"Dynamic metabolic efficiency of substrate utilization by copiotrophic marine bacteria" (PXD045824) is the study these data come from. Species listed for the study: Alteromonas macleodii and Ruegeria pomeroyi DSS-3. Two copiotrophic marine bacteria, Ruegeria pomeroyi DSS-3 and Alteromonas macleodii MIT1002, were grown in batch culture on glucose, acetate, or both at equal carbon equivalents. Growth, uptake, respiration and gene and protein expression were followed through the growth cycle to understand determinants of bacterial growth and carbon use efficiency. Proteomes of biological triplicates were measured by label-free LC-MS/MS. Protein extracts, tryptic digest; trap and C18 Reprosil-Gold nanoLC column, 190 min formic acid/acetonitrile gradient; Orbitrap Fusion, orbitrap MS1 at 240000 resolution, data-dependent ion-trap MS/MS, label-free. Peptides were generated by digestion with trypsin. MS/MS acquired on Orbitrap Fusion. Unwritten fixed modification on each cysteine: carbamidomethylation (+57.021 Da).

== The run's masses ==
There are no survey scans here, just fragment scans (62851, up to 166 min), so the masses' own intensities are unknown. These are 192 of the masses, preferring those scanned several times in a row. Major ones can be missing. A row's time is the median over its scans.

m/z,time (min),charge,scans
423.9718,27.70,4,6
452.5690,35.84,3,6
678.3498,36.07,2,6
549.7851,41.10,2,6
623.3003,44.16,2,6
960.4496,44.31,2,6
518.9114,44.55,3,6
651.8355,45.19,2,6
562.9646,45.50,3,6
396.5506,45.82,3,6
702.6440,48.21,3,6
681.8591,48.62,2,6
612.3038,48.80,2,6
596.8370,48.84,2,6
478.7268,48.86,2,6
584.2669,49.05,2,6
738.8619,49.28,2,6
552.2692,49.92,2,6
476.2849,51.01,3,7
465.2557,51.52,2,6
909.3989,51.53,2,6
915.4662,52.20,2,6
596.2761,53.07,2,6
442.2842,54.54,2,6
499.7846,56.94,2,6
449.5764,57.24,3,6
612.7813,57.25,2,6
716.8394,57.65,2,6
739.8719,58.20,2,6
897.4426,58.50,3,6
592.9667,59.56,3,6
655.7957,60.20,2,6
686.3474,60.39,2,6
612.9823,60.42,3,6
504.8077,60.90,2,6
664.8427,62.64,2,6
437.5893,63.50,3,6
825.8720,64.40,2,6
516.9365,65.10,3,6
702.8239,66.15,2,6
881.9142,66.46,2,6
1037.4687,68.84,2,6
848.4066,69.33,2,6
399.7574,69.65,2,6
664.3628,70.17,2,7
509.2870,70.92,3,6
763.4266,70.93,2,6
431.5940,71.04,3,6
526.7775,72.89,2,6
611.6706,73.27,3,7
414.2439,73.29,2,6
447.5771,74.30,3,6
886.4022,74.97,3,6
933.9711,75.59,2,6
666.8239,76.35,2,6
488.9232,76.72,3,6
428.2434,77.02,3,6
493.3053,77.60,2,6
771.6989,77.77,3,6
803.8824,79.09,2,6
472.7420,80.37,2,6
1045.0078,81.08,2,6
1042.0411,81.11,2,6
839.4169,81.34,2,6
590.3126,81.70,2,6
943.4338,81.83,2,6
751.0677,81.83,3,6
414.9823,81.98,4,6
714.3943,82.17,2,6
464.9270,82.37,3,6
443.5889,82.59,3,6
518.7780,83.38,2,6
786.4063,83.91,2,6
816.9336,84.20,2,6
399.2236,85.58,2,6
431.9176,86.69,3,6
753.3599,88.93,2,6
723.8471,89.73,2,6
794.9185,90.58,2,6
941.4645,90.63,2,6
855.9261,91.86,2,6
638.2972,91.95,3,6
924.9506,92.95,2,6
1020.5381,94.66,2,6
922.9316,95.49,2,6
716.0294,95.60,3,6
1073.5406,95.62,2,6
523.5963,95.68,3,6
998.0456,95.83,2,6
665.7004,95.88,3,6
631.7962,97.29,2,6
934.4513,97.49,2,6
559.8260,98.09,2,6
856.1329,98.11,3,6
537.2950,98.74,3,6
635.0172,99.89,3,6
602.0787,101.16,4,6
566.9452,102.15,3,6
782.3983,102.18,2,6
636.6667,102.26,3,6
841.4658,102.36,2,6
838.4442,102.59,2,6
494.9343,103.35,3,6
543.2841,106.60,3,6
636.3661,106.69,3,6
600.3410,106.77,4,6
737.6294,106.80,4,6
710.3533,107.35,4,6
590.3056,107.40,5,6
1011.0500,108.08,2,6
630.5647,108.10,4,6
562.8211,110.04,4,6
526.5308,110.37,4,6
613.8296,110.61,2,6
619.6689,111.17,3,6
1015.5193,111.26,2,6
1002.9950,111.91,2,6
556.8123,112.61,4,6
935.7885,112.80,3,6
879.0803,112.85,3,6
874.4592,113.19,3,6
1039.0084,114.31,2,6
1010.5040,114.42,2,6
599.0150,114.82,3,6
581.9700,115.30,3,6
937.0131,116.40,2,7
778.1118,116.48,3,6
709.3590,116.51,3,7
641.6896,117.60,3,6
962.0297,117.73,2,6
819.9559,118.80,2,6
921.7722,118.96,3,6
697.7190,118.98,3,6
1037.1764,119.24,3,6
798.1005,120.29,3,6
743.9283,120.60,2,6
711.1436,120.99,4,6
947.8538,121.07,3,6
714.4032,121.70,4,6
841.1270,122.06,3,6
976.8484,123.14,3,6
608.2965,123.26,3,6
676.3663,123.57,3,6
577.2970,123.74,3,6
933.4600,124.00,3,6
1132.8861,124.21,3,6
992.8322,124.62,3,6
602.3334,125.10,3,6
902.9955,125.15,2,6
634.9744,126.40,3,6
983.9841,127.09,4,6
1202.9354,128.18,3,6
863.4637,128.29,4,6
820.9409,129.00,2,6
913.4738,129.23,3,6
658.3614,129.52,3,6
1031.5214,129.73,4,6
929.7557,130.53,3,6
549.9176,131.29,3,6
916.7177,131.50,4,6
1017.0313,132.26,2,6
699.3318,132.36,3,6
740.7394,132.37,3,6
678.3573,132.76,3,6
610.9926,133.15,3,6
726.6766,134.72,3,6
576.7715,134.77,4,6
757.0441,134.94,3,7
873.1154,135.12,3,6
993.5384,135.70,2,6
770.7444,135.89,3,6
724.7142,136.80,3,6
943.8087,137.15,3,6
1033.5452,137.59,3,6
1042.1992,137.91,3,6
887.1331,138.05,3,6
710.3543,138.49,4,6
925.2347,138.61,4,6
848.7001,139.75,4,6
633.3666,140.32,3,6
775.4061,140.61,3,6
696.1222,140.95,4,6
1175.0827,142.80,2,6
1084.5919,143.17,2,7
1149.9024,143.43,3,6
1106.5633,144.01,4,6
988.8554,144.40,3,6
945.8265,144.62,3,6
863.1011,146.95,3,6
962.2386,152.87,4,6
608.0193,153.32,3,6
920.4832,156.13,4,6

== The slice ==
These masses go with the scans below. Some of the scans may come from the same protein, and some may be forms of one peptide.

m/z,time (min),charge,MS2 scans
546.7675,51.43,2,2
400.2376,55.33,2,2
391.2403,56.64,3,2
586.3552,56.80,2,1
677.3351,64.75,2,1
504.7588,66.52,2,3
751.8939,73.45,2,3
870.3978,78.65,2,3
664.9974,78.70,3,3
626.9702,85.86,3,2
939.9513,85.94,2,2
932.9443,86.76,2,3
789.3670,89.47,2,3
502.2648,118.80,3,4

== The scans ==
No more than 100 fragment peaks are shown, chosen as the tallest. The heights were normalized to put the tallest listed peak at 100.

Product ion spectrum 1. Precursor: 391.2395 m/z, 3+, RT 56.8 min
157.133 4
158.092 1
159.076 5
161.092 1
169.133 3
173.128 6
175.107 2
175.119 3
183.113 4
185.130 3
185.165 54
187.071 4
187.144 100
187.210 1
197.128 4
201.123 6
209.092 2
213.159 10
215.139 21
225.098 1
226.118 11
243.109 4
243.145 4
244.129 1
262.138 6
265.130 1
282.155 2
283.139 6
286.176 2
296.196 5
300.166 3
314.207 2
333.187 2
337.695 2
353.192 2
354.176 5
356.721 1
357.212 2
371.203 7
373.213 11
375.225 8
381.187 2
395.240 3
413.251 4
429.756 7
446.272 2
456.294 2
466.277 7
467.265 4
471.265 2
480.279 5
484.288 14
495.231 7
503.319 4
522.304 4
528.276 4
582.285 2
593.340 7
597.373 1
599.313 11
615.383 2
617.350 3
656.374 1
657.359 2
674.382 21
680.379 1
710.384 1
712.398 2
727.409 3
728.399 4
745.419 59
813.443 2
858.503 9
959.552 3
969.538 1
Peptide: LVTLAGNKLDK [confident]
Protein: DNA topoisomerase 1 (topA, Q5LNX4)
Assigned peaks:
262.138 → y2
375.225 → y3
503.319 → y4
674.382 → y6
337.695 → y6^2
745.419 → y7
373.213 → y7^2
858.503 → y8
429.756 → y8^2
959.552 → y9
480.279 → y9^2
213.159 → b2
314.207 → b3
244.129 → y2-H2O
357.212 → y3-H2O
656.374 → y6-H2O
657.359 → y6-NH3
727.409 → y7-H2O
728.399 → y7-NH3
296.196 → b3-H2O
185.165 → a2
157.133 → internal-LA-CO
173.128 → internal-VT-CO
183.113 → internal-VT-H2O
185.130 → internal-LA
187.144 → internal-TL-CO
197.128 → internal-TL-H2O
201.123 → internal-VT
215.139 → internal-TL
243.109 → internal-AGN
243.145 → internal-NK
286.176 → internal-TLA
300.166 → internal-GNK
371.203 → internal-AGNK
413.251 → internal-GNKL

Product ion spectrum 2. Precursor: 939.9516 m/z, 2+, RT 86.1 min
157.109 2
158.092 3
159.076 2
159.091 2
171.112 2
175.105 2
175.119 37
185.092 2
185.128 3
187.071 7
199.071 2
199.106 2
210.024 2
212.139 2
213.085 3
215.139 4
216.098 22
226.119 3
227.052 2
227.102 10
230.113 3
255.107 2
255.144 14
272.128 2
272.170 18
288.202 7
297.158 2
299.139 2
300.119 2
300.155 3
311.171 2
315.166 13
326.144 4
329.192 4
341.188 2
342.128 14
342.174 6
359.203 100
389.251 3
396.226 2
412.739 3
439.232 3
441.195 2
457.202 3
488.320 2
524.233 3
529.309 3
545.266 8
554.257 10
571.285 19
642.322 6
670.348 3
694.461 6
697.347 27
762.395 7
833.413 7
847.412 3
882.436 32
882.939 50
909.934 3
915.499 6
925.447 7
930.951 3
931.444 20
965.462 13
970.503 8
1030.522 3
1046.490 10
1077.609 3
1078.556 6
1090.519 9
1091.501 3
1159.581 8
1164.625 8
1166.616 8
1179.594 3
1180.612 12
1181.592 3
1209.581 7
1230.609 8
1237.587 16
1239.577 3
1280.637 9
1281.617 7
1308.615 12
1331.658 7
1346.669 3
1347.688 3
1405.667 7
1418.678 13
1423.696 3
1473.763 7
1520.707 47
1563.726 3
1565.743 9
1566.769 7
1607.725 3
Peptide: DAIADRFGAEYVPDSPR [confident]
Protein: DNA topoisomerase 1 (topA, Q5LNX4)
Assigned peaks:
175.119 → y1
272.170 → y2
359.203 → y3
571.285 → y5
670.348 → y6
833.413 → y7
1090.519 → y10
1237.587 → y11
697.347 → y12^2
882.436 → y16^2
187.071 → b2
300.155 → b3
642.322 → b6
1046.490 → b10
1308.615 → b12
1405.667 → b13
1520.707 → b14
1607.725 → b15
157.109 → y1-H2O
158.092 → y1-NH3
255.144 → y2-NH3
341.188 → y3-H2O
342.174 → y3-NH3
457.202 → y4-NH3
554.257 → y5-NH3
159.076 → a2
930.951 → parent-H2O^2
931.444 → parent-NH3^2
185.092 → internal-SP
185.128 → internal-AI
213.085 → internal-PD
300.119 → internal-PDS
882.939 → y16^2 iso1

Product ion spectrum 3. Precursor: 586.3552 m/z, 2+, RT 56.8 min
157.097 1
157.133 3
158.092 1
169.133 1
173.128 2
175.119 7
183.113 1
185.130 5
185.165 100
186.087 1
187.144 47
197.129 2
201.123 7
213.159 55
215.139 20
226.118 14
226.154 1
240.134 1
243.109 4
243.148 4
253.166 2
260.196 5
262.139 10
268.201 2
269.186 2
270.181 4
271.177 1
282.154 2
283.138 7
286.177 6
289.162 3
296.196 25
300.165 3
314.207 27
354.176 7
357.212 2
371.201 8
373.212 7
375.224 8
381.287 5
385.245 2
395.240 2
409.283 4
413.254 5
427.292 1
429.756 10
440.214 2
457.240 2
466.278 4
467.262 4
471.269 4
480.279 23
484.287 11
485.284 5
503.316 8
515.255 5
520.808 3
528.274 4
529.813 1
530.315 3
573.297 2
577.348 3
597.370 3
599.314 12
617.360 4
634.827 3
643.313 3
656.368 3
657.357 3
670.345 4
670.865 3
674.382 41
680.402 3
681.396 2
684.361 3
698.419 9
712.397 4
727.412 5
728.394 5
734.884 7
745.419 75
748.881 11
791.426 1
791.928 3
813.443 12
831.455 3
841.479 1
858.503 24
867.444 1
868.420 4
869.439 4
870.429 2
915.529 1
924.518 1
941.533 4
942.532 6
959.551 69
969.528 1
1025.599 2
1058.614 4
The same neutral mass as scan 1, at another charge and at about the same time. Shared peaks include that scan's y4, y6, y7, y7^2, y8, y8^2, y9 and y9^2.
Peptide: LVTLAGNKLDK [confident]
Protein: DNA topoisomerase 1 (topA, Q5LNX4)
Assigned peaks:
262.139 → y2
375.224 → y3
503.316 → y4
617.360 → y5
674.382 → y6
745.419 → y7
373.212 → y7^2
858.503 → y8
429.756 → y8^2
959.551 → y9
480.279 → y9^2
1058.614 → y10
529.813 → y10^2
213.159 → b2
314.207 → b3
427.292 → b4
1025.599 → b10
357.212 → y3-H2O
656.368 → y6-H2O
657.357 → y6-NH3
727.412 → y7-H2O
728.394 → y7-NH3
841.479 → y8-NH3
941.533 → y9-H2O
942.532 → y9-NH3
471.269 → y9-H2O^2
520.808 → y10-H2O^2
296.196 → b3-H2O
409.283 → b4-H2O
185.165 → a2
577.348 → parent-H2O^2
157.133 → internal-LA-CO
173.128 → internal-VT-CO
183.113 → internal-VT-H2O
185.130 → internal-LA
187.144 → internal-TL-CO
197.129 → internal-TL-H2O
201.123 → internal-VT
215.139 → internal-TL
243.109 → internal-AGN
286.177 → internal-TLA
300.165 → internal-GNK
371.201 → internal-AGNK
385.245 → internal-VTLA

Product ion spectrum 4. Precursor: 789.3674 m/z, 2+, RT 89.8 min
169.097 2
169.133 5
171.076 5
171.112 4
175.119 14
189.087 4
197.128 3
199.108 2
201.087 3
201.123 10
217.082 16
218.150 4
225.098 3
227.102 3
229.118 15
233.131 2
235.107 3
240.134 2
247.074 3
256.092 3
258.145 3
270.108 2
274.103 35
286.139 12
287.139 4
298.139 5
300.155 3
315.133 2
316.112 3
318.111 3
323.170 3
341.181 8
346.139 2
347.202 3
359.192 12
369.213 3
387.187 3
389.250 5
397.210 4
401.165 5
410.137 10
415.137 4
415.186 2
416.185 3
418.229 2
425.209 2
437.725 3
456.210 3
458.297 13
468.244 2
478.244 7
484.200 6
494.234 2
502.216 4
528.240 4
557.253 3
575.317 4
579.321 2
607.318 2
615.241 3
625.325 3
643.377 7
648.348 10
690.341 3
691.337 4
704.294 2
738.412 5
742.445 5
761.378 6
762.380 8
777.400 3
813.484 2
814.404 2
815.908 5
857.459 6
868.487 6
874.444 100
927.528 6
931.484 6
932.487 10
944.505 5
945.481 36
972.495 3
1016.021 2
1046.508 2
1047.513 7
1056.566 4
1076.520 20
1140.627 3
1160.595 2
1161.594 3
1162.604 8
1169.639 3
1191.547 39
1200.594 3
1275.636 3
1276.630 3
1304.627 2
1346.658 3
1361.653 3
Peptide: TDGIDMAPEAVMATR [confident]
Protein: DNA topoisomerase 1 (topA, Q5LNX4)
Assigned peaks:
175.119 → y1
347.202 → y3
478.244 → y4
648.348 → y6
874.444 → y8
437.725 → y8^2
945.481 → y9
1076.520 → y10
1191.547 → y11
1304.627 → y12
1361.653 → y13
217.082 → b2
274.103 → b3
387.187 → b4
502.216 → b5
704.294 → b7
256.092 → b3-H2O
484.200 → b5-H2O
615.241 → b6-H2O
189.087 → a2
359.192 → a4
169.097 → internal-AP
171.112 → internal-GI
199.108 → internal-PE-CO
201.087 → internal-EA
201.123 → internal-ID-CO
227.102 → internal-PE
229.118 → internal-ID
247.074 → internal-DM
286.139 → internal-DGI
298.139 → internal-APE
300.155 → internal-EAV
318.111 → internal-DMA
397.210 → internal-PEAV
401.165 → internal-DGID

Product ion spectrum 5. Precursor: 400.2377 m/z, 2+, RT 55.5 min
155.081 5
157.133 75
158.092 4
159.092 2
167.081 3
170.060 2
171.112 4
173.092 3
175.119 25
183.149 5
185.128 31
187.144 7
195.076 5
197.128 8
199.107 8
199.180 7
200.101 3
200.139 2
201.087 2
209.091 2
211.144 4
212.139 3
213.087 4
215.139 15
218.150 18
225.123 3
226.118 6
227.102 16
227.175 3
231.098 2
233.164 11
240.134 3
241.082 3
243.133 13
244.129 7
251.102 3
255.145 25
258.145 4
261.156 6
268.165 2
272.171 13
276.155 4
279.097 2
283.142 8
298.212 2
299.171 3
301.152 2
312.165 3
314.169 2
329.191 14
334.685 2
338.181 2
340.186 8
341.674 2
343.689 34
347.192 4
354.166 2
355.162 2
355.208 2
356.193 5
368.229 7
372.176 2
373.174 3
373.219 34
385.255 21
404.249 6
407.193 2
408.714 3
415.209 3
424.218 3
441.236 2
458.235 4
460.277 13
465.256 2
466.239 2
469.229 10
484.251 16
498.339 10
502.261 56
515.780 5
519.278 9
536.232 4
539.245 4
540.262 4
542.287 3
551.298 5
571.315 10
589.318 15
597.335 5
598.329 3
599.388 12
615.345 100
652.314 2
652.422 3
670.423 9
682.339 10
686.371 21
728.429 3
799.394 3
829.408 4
Peptide: ALLETPR [confident]
Protein: DNA topoisomerase 1 (topA, Q5LNX4)
Assigned peaks:
175.119 → y1
272.171 → y2
373.219 → y3
502.261 → y4
615.345 → y5
728.429 → y6
185.128 → b2
298.212 → b3
158.092 → y1-NH3
255.145 → y2-NH3
355.208 → y3-H2O
356.193 → y3-NH3
484.251 → y4-H2O
597.335 → y5-H2O
299.171 → y5-H2O^2
157.133 → a2
171.112 → internal-TP-CO
199.107 → internal-TP
199.180 → internal-LL-CO
213.087 → internal-ET-H2O
215.139 → internal-LE-CO
225.123 → internal-LE-H2O
227.175 → internal-LL
231.098 → internal-ET
243.133 → internal-LE
441.236 → internal-LETP
Likely interfering peptide: LPELEAK [z=2] - b2 211.144, y2 218.150, b3 340.186, y3 347.192, y4 460.277, y5 589.318, y6 686.371

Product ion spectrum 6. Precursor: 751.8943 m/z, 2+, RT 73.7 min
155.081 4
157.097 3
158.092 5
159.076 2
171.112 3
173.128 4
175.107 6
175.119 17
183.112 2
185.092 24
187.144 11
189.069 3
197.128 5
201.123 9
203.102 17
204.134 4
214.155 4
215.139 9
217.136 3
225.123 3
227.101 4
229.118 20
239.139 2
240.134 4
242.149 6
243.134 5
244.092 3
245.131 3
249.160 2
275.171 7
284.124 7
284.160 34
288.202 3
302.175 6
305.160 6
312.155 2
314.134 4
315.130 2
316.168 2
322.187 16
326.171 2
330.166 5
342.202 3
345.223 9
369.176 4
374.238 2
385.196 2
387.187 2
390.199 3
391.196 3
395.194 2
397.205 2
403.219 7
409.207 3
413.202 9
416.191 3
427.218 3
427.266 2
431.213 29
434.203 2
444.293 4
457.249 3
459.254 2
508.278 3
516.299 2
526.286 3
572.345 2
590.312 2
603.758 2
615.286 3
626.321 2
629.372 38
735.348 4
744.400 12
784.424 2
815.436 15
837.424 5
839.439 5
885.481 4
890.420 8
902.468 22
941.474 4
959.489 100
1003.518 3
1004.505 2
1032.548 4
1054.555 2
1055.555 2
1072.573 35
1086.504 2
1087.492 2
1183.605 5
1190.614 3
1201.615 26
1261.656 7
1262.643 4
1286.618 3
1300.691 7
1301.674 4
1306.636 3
Peptide: TTVEIGSADGQVGLR [confident]
Protein: DNA topoisomerase 1 (topA, Q5LNX4)
Assigned peaks:
175.119 → y1
288.202 → y2
345.223 → y3
444.293 → y4
572.345 → y5
629.372 → y6
744.400 → y7
815.436 → y8
902.468 → y9
959.489 → y10
1072.573 → y11
1201.615 → y12
1300.691 → y13
203.102 → b2
431.213 → b4
158.092 → y1-NH3
427.266 → y4-NH3
941.474 → y10-H2O
1054.555 → y11-H2O
1055.555 → y11-NH3
1183.605 → y12-H2O
185.092 → b2-H2O
284.160 → b3-H2O
413.202 → b4-H2O
526.286 → b5-H2O
175.107 → a2
403.219 → a4
157.097 → internal-VG
159.076 → internal-SA
171.112 → internal-IG
173.128 → internal-TV-CO
183.112 → internal-TV-H2O
201.123 → internal-TV
215.139 → internal-EI-CO
225.123 → internal-EI-H2O
229.118 → internal-VE
243.134 → internal-EI
244.092 → internal-ADG
312.155 → internal-TVE-H2O
330.166 → internal-TVE
342.202 → internal-VEI
387.187 → internal-EIGS

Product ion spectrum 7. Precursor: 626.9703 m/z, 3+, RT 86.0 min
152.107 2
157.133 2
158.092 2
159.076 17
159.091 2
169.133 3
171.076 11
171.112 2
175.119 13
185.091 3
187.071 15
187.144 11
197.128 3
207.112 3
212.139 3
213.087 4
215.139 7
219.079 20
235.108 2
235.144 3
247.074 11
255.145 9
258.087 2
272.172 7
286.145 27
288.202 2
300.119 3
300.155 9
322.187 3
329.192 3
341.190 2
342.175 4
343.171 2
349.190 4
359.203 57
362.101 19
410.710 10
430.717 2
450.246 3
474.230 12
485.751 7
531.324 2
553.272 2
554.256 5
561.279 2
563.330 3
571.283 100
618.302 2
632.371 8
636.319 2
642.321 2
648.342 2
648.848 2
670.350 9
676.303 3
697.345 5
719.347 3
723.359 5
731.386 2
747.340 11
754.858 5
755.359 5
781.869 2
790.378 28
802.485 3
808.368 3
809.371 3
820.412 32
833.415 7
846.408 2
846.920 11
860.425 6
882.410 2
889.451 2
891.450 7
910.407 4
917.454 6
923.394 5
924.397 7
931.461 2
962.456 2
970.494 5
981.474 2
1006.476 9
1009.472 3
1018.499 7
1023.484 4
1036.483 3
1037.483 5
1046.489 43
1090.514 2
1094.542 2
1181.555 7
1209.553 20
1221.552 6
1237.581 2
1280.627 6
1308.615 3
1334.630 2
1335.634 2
The same neutral mass as scan 2, at another charge and at about the same time. The peaks in common include that scan's y2, y3, y5, y6, y7, y10, y11 and y12^2.
Peptide: DAIADRFGAEYVPDSPR [confident]
Protein: DNA topoisomerase 1 (topA, Q5LNX4)
Assigned peaks:
175.119 → y1
272.172 → y2
359.203 → y3
474.230 → y4
571.283 → y5
286.145 → y5^2
670.350 → y6
833.415 → y7
962.456 → y8
1090.514 → y10
1237.581 → y11
697.345 → y12^2
754.858 → y13^2
790.378 → y14^2
846.920 → y15^2
187.071 → b2
300.155 → b3
642.321 → b6
846.408 → b8
917.454 → b9
1046.489 → b10
1209.553 → b11
1308.615 → b12
158.092 → y1-NH3
255.145 → y2-NH3
341.190 → y3-H2O
342.175 → y3-NH3
553.272 → y5-H2O
554.256 → y5-NH3
781.869 → y14-NH3^2
159.076 → a2
889.451 → a9
1018.499 → a10
1181.555 → a11
1280.627 → a12
169.133 → internal-VP-CO
185.091 → internal-SP
197.128 → internal-VP
213.087 → internal-PD
300.119 → internal-PDS
343.171 → internal-ADR
755.359 → y13^2 iso1

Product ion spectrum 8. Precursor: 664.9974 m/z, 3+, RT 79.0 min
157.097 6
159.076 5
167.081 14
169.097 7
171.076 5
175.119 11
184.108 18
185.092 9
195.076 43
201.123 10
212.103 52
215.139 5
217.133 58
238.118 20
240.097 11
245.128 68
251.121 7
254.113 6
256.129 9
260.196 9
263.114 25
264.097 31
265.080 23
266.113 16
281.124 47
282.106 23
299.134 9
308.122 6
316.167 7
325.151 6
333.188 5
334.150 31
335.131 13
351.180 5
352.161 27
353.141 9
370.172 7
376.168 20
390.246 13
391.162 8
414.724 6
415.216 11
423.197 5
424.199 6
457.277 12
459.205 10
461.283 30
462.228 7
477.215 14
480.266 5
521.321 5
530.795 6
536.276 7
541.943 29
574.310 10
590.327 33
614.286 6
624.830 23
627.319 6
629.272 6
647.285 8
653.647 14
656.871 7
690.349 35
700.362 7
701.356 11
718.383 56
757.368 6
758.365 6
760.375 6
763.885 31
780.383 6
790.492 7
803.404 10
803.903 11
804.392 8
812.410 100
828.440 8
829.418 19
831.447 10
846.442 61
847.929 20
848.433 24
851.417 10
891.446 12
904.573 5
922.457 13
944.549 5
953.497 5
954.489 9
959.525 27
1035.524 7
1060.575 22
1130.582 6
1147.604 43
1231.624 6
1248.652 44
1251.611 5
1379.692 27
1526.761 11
Peptide: NPSAPFMTSTLQQEASRK [confident]
Protein: DNA topoisomerase 1 (topA, Q5LNX4)
Assigned peaks:
390.246 → y3
461.283 → y4
590.327 → y5
718.383 → y6
846.442 → y7
959.525 → y8
480.266 → y8^2
1060.575 → y9
530.795 → y9^2
1147.604 → y10
574.310 → y10^2
1248.652 → y11
624.830 → y11^2
1379.692 → y12
690.349 → y12^2
1526.761 → y13
763.885 → y13^2
812.410 → y14^2
847.929 → y15^2
891.446 → y16^2
212.103 → b2
299.134 → b3
370.172 → b4
701.356 → y6-NH3
351.180 → y6-NH3^2
829.418 → y7-NH3
414.724 → y7-H2O^2
415.216 → y7-NH3^2
1130.582 → y10-NH3
1231.624 → y11-NH3
803.404 → y14-H2O^2
803.903 → y14-NH3^2
195.076 → b2-NH3
281.124 → b3-H2O
282.106 → b3-NH3
352.161 → b4-H2O
353.141 → b4-NH3
184.108 → a2
157.097 → internal-PS-CO
159.076 → internal-SA
167.081 → internal-PS-H2O
169.097 → internal-AP
185.092 → internal-PS
215.139 → internal-TL
217.133 → internal-PF-CO
238.118 → internal-PSA-H2O
245.128 → internal-PF
256.129 → internal-PSA
316.167 → internal-APF
376.168 → internal-PFM
477.215 → internal-PFMT
848.433 → y15^2 iso1

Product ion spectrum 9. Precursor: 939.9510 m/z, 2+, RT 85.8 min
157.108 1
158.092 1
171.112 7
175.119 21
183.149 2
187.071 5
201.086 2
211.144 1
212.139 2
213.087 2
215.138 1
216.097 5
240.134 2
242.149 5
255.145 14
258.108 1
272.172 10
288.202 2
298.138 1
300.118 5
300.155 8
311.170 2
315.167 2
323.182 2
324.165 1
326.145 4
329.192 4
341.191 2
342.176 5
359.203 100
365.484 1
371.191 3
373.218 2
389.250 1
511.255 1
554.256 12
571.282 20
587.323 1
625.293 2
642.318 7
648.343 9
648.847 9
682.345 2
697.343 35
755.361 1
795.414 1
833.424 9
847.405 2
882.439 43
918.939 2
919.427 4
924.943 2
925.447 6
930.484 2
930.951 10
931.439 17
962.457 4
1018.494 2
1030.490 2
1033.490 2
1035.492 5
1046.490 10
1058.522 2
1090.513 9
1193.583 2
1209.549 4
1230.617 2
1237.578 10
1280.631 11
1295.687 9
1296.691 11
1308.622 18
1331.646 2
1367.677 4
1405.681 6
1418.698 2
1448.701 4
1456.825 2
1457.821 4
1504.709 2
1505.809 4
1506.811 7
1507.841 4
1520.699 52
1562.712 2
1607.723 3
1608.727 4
Same precursor as scan 2 and at about the same time. Recurring here: scan 2's y1, y2, y3, y5, y10, y11, y12^2 and y16^2.
Peptide: DAIADRFGAEYVPDSPR [confident]
Protein: DNA topoisomerase 1 (topA, Q5LNX4)
Assigned peaks:
175.119 → y1
272.172 → y2
359.203 → y3
571.282 → y5
962.457 → y8
1033.490 → y9
1090.513 → y10
1237.578 → y11
697.343 → y12^2
882.439 → y16^2
187.071 → b2
300.155 → b3
371.191 → b4
642.318 → b6
1046.490 → b10
1209.549 → b11
1308.622 → b12
1405.681 → b13
1520.699 → b14
1607.723 → b15
157.108 → y1-H2O
158.092 → y1-NH3
255.145 → y2-NH3
341.191 → y3-H2O
342.176 → y3-NH3
554.256 → y5-NH3
1562.712 → y14-NH3
625.293 → b6-NH3
1018.494 → a10
1280.631 → a12
930.951 → parent-H2O^2
931.439 → parent-NH3^2
201.086 → internal-AE
213.087 → internal-PD
258.108 → internal-GAE
300.118 → internal-PDS
1608.727 → b15 iso1

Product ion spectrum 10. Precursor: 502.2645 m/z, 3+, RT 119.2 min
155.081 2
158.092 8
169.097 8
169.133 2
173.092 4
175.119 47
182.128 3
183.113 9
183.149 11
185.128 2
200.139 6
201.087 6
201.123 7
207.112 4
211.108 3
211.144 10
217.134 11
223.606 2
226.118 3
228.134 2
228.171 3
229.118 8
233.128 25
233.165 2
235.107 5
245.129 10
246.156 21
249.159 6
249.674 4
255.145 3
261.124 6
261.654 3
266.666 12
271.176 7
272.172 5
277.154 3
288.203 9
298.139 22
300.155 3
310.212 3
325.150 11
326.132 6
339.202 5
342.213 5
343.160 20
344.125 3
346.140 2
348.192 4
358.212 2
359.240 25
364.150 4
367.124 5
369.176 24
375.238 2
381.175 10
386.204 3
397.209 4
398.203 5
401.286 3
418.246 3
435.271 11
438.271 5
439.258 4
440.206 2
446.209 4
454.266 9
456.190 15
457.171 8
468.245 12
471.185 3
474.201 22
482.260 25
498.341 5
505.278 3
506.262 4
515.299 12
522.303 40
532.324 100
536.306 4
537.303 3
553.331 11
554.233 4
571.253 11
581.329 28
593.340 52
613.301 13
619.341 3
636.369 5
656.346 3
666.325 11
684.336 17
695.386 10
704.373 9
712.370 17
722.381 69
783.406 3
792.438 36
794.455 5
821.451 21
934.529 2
Peptide: QVDMPLVEAYLAR [confident]
Protein: DNA topoisomerase 1 (topA, Q5LNX4)
Assigned peaks:
175.119 → y1
246.156 → y2
359.240 → y3
522.303 → y4
261.654 → y4^2
593.340 → y5
722.381 → y6
821.451 → y7
934.529 → y8
228.134 → b2
343.160 → b3
474.201 → b4
571.253 → b5
684.336 → b6
783.406 → b7
158.092 → y1-NH3
342.213 → y3-NH3
505.278 → y4-NH3
704.373 → y6-H2O
211.108 → b2-NH3
325.150 → b3-H2O
326.132 → b3-NH3
456.190 → b4-H2O
457.171 → b4-NH3
554.233 → b5-NH3
666.325 → b6-H2O
200.139 → a2
446.209 → a4
656.346 → a6
173.092 → internal-EA-CO
183.149 → internal-PL-CO
185.128 → internal-LA
201.087 → internal-EA
201.123 → internal-VE-CO
207.112 → internal-AY-CO
211.144 → internal-PL
229.118 → internal-VE
235.107 → internal-AY
249.159 → internal-YL-CO
277.154 → internal-YL
300.155 → internal-VEA
310.212 → internal-PLV
344.125 → internal-DMP
346.140 → internal-VDM
348.192 → internal-AYL
364.150 → internal-EAY
439.258 → internal-PLVE

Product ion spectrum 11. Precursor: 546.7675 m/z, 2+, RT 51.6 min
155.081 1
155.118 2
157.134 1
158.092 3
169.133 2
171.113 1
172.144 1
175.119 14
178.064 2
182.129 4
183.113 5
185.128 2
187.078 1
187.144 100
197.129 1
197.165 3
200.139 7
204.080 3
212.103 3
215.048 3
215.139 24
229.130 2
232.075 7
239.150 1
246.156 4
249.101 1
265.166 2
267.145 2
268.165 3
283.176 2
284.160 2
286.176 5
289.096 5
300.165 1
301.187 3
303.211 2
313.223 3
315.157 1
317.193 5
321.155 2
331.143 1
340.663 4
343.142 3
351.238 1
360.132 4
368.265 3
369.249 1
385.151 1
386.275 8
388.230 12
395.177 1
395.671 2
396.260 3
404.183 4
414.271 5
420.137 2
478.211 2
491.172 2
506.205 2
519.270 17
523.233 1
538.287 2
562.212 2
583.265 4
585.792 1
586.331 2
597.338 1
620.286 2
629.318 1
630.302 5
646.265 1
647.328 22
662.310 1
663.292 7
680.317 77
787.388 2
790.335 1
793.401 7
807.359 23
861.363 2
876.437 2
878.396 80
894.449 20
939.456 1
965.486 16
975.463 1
Peptide: TIACQMAAAR [confident]
Protein: DNA topoisomerase 1 (topA, Q5LNX4)
Assigned peaks:
175.119 → y1
246.156 → y2
317.193 → y3
388.230 → y4
519.270 → y5
647.328 → y6
807.359 → y7
404.183 → y7^2
878.396 → y8
215.139 → b2
286.176 → b3
158.092 → y1-NH3
229.130 → y2-NH3
300.165 → y3-NH3
630.302 → y6-NH3
790.335 → y7-NH3
395.671 → y7-NH3^2
861.363 → y8-NH3
197.129 → b2-H2O
268.165 → b3-H2O
187.144 → a2
157.134 → internal-IA-CO
185.128 → internal-IA
204.080 → internal-AC-CO
232.075 → internal-AC
289.096 → internal-CQ
331.143 → internal-QMA
360.132 → internal-ACQ
420.137 → internal-CQM
491.172 → internal-ACQM
Likely interfering peptide: KATIPGGMYR [z=2] - b2 200.139, b3 301.187, b4 414.271, y5 583.265, y6 680.317, y7 793.401, y8 894.449, y9 965.486

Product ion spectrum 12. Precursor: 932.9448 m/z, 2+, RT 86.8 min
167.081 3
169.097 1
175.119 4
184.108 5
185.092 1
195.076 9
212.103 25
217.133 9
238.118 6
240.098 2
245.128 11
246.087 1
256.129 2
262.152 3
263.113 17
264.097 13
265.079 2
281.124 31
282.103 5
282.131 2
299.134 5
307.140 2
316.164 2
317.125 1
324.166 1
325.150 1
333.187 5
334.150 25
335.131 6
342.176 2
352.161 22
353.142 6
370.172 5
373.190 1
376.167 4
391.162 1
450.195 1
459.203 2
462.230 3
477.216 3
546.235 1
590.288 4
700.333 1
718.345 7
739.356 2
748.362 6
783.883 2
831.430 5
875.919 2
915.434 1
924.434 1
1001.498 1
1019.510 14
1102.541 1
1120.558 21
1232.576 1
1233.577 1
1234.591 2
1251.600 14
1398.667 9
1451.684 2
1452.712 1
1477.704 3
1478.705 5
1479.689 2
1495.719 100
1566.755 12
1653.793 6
Relative to scan 8, this peptide measures about 128.10 Da lighter. The peaks in common include scan 8's b2, b3 and b4. Moved by the same mass: scan 8's y3 to 262.152 (y2 here), y4 to 333.187 (y3 here), y5 to 462.230 (y4 here), y6 to 590.288 (y5 here), y7 to 718.345 (y6 here).
Peptide: NPSAPFMTSTLQQEASR [confident]
Protein: DNA topoisomerase 1 (topA, Q5LNX4)
Assigned peaks:
175.119 → y1
262.152 → y2
333.187 → y3
462.230 → y4
590.288 → y5
718.345 → y6
831.430 → y7
1019.510 → y9
1120.558 → y10
1251.600 → y11
1398.667 → y12
1495.719 → y13
748.362 → y13^2
1566.755 → y14
783.883 → y14^2
1653.793 → y15
875.919 → y16^2
212.103 → b2
299.134 → b3
370.172 → b4
316.164 → y3-NH3
700.333 → y6-H2O
1001.498 → y9-H2O
1102.541 → y10-H2O
1233.577 → y11-H2O
1477.704 → y13-H2O
1478.705 → y13-NH3
739.356 → y13-H2O^2
195.076 → b2-NH3
281.124 → b3-H2O
352.161 → b4-H2O
353.142 → b4-NH3
450.195 → b5-NH3
184.108 → a2
342.176 → a4
924.434 → parent-NH3^2
167.081 → internal-PS-H2O
169.097 → internal-AP
185.092 → internal-PS
217.133 → internal-PF-CO
238.118 → internal-PSA-H2O
245.128 → internal-PF
256.129 → internal-PSA
376.167 → internal-PFM
477.216 → internal-PFMT
1234.591 → y11-H2O iso1

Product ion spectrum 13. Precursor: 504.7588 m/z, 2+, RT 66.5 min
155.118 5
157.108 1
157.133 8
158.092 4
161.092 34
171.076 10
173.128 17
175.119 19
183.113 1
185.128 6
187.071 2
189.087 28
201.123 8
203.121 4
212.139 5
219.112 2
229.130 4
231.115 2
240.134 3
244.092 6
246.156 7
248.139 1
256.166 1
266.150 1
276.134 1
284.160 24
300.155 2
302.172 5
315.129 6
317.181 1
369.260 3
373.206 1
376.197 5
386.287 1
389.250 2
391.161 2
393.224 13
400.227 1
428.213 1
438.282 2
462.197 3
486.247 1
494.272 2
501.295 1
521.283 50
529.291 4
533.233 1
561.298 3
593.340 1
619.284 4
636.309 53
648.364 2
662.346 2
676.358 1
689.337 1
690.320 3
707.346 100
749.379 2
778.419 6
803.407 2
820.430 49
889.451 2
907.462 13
Peptide: TSLADQFAR [confident]
Protein: DNA topoisomerase 1 (topA, Q5LNX4)
Assigned peaks:
175.119 → y1
246.156 → y2
393.224 → y3
521.283 → y4
636.309 → y5
707.346 → y6
820.430 → y7
907.462 → y8
189.087 → b2
302.172 → b3
373.206 → b4
157.108 → y1-H2O
158.092 → y1-NH3
229.130 → y2-NH3
376.197 → y3-NH3
619.284 → y5-NH3
689.337 → y6-H2O
690.320 → y6-NH3
803.407 → y7-NH3
889.451 → y8-H2O
171.076 → b2-H2O
284.160 → b3-H2O
161.092 → a2
157.133 → internal-LA-CO
173.128 → internal-SL-CO
183.113 → internal-SL-H2O
185.128 → internal-LA
187.071 → internal-AD
201.123 → internal-SL
219.112 → internal-FA
244.092 → internal-DQ
248.139 → internal-QF-CO
276.134 → internal-QF
300.155 → internal-LAD
315.129 → internal-ADQ
391.161 → internal-DQF
428.213 → internal-LADQ
462.197 → internal-ADQF

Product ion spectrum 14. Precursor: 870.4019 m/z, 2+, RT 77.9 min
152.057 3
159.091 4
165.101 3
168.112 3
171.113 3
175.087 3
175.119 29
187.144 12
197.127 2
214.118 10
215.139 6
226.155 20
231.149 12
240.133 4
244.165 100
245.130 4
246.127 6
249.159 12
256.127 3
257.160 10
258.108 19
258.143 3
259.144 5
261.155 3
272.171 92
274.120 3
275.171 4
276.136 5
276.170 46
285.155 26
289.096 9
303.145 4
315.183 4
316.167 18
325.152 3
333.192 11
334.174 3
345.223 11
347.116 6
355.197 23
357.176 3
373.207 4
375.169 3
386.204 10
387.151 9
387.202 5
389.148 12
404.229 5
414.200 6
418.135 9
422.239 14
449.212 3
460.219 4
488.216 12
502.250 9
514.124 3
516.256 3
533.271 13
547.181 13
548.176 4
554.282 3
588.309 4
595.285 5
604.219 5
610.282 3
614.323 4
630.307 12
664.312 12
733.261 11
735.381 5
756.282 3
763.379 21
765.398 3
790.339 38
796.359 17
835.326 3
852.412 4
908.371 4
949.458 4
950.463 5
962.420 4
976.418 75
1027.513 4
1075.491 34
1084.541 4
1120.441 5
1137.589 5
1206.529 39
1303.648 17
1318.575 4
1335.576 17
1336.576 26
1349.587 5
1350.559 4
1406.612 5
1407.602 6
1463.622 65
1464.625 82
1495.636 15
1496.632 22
Peptide: FKGAEMVWCQEEPK with an M+1 precursor [probable]
Protein: 2-oxoglutarate dehydrogenase E1 component (sucA, Q5LXC7)
Assigned peaks:
244.165 → y2
373.207 → y3
502.250 → y4
630.307 → y5
790.339 → y6
976.418 → y7
1075.491 → y8
1206.529 → y9
1335.576 → y10
1406.612 → y11
1463.622 → y12
796.359 → y13^2
276.170 → b2
333.192 → b3
404.229 → b4
533.271 → b5
664.312 → b6
763.379 → b7
949.458 → b8
1495.636 → b12
226.155 → y2-H2O
355.197 → y3-H2O
259.144 → b2-NH3
315.183 → b3-H2O
316.167 → b3-NH3
387.202 → b4-NH3
735.381 → a7
257.160 → internal-KGA
258.108 → internal-QE
289.096 → internal-CQ
347.116 → internal-WC
386.204 → internal-KGAE
387.151 → internal-QEE
389.148 → internal-GAEM
418.135 → internal-CQE
547.181 → internal-CQEE
604.219 → internal-WCQE
159.091 → imm(W)
950.463 → b8 iso1
1336.576 → y10 iso1
1464.625 → y12 iso1
1496.632 → b12 iso1

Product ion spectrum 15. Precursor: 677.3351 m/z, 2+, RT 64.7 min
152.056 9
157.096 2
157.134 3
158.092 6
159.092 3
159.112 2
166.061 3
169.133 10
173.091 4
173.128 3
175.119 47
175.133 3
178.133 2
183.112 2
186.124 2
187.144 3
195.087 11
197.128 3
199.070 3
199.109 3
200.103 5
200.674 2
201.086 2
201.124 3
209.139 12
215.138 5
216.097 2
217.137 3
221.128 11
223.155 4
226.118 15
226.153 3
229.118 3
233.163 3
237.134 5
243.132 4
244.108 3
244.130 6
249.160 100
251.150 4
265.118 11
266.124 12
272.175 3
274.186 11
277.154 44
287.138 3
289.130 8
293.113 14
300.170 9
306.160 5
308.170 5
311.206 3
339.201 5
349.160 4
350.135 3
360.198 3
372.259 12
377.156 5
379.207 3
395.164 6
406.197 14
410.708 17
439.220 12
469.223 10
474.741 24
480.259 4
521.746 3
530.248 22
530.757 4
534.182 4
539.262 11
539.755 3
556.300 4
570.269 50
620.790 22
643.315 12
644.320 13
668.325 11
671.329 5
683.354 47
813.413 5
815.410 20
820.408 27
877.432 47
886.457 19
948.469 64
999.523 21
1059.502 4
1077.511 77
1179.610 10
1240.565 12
Peptide: LYEAGHITYMR [confident]
Protein: DNA topoisomerase 1 (topA, Q5LNX4)
Assigned peaks:
175.119 → y1
306.160 → y2
469.223 → y3
570.269 → y4
683.354 → y5
820.408 → y6
410.708 → y6^2
877.432 → y7
439.220 → y7^2
948.469 → y8
474.741 → y8^2
1077.511 → y9
539.262 → y9^2
1240.565 → y10
620.790 → y10^2
277.154 → b2
406.197 → b3
158.092 → y1-NH3
289.130 → y2-NH3
1059.502 → y9-H2O
530.248 → y9-H2O^2
249.160 → a2
668.325 → parent-H2O^2
173.091 → internal-EA-CO
187.144 → internal-IT-CO
195.087 → internal-GH
197.128 → internal-IT-H2O
201.086 → internal-EA
215.138 → internal-IT
223.155 → internal-HI-CO
251.150 → internal-HI
265.118 → internal-TY
266.124 → internal-AGH
293.113 → internal-YE
308.170 → internal-GHI
379.207 → internal-AGHI
395.164 → internal-EAGH

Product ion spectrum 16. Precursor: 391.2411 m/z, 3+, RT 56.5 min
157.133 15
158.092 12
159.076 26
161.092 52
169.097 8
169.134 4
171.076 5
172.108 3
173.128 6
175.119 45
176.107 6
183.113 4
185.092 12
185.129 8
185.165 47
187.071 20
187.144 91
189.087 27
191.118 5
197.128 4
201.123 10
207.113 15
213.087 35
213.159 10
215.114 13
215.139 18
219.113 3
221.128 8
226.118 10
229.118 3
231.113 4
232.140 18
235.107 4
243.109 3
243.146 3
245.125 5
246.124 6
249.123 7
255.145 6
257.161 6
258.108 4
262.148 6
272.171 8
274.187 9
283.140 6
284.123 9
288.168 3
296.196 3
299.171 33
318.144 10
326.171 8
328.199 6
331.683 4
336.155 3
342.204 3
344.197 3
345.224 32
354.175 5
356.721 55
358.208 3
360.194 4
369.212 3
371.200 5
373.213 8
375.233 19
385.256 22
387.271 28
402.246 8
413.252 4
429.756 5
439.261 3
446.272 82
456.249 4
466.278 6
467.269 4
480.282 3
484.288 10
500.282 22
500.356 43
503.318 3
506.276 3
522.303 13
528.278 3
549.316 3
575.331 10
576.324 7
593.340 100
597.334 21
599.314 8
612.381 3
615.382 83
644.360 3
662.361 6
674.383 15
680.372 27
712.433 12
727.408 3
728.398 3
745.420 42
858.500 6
Same precursor as scan 1 and at about the same time. Shared peaks include that scan's b2, y4, y6, y7, y7^2, y8, y8^2 and y9^2.
Peptide: LVTLAGNKLDK [probable]
Protein: DNA topoisomerase 1 (topA, Q5LNX4)
Assigned peaks:
503.318 → y4
674.383 → y6
745.420 → y7
373.213 → y7^2
858.500 → y8
429.756 → y8^2
480.282 → y9^2
213.159 → b2
727.408 → y7-H2O
728.398 → y7-NH3
296.196 → b3-H2O
185.165 → a2
Likely interfering peptide: TSFTIGR [z=2] - y1 175.119, b2 189.087, y2 232.140, b3 336.155, y3 345.224, y4 446.272, y5 593.340, y6 680.372

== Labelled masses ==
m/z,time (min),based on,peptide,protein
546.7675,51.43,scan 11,TIACQMAAAR,topA
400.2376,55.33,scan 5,ALLETPR,topA
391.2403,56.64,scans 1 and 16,LVTLAGNKLDK,topA
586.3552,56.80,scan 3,LVTLAGNKLDK,topA
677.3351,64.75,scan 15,LYEAGHITYMR,topA
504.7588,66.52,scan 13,TSLADQFAR,topA
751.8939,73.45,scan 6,TTVEIGSADGQVGLR,topA
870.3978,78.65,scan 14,FKGAEMVWCQEEPK with an M+1 precursor,sucA
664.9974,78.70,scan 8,NPSAPFMTSTLQQEASRK,topA
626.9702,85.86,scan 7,DAIADRFGAEYVPDSPR,topA
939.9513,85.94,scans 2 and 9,DAIADRFGAEYVPDSPR,topA
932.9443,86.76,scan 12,NPSAPFMTSTLQQEASR,topA
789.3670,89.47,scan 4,TDGIDMAPEAVMATR,topA
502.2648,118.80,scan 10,QVDMPLVEAYLAR,topA

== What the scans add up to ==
- Scans 1, 2, 3, 4, 5, 6, 7, 8, 9, 10, 11, 12, 13, 15 and 16: 11 peptides of DNA topoisomerase 1 (topA, Q5LNX4). These scans cover residues 130-142, 198-204, 212-222, 256-273, 288-330, 376-385, 389-403 and 447-455 of its 880 residues.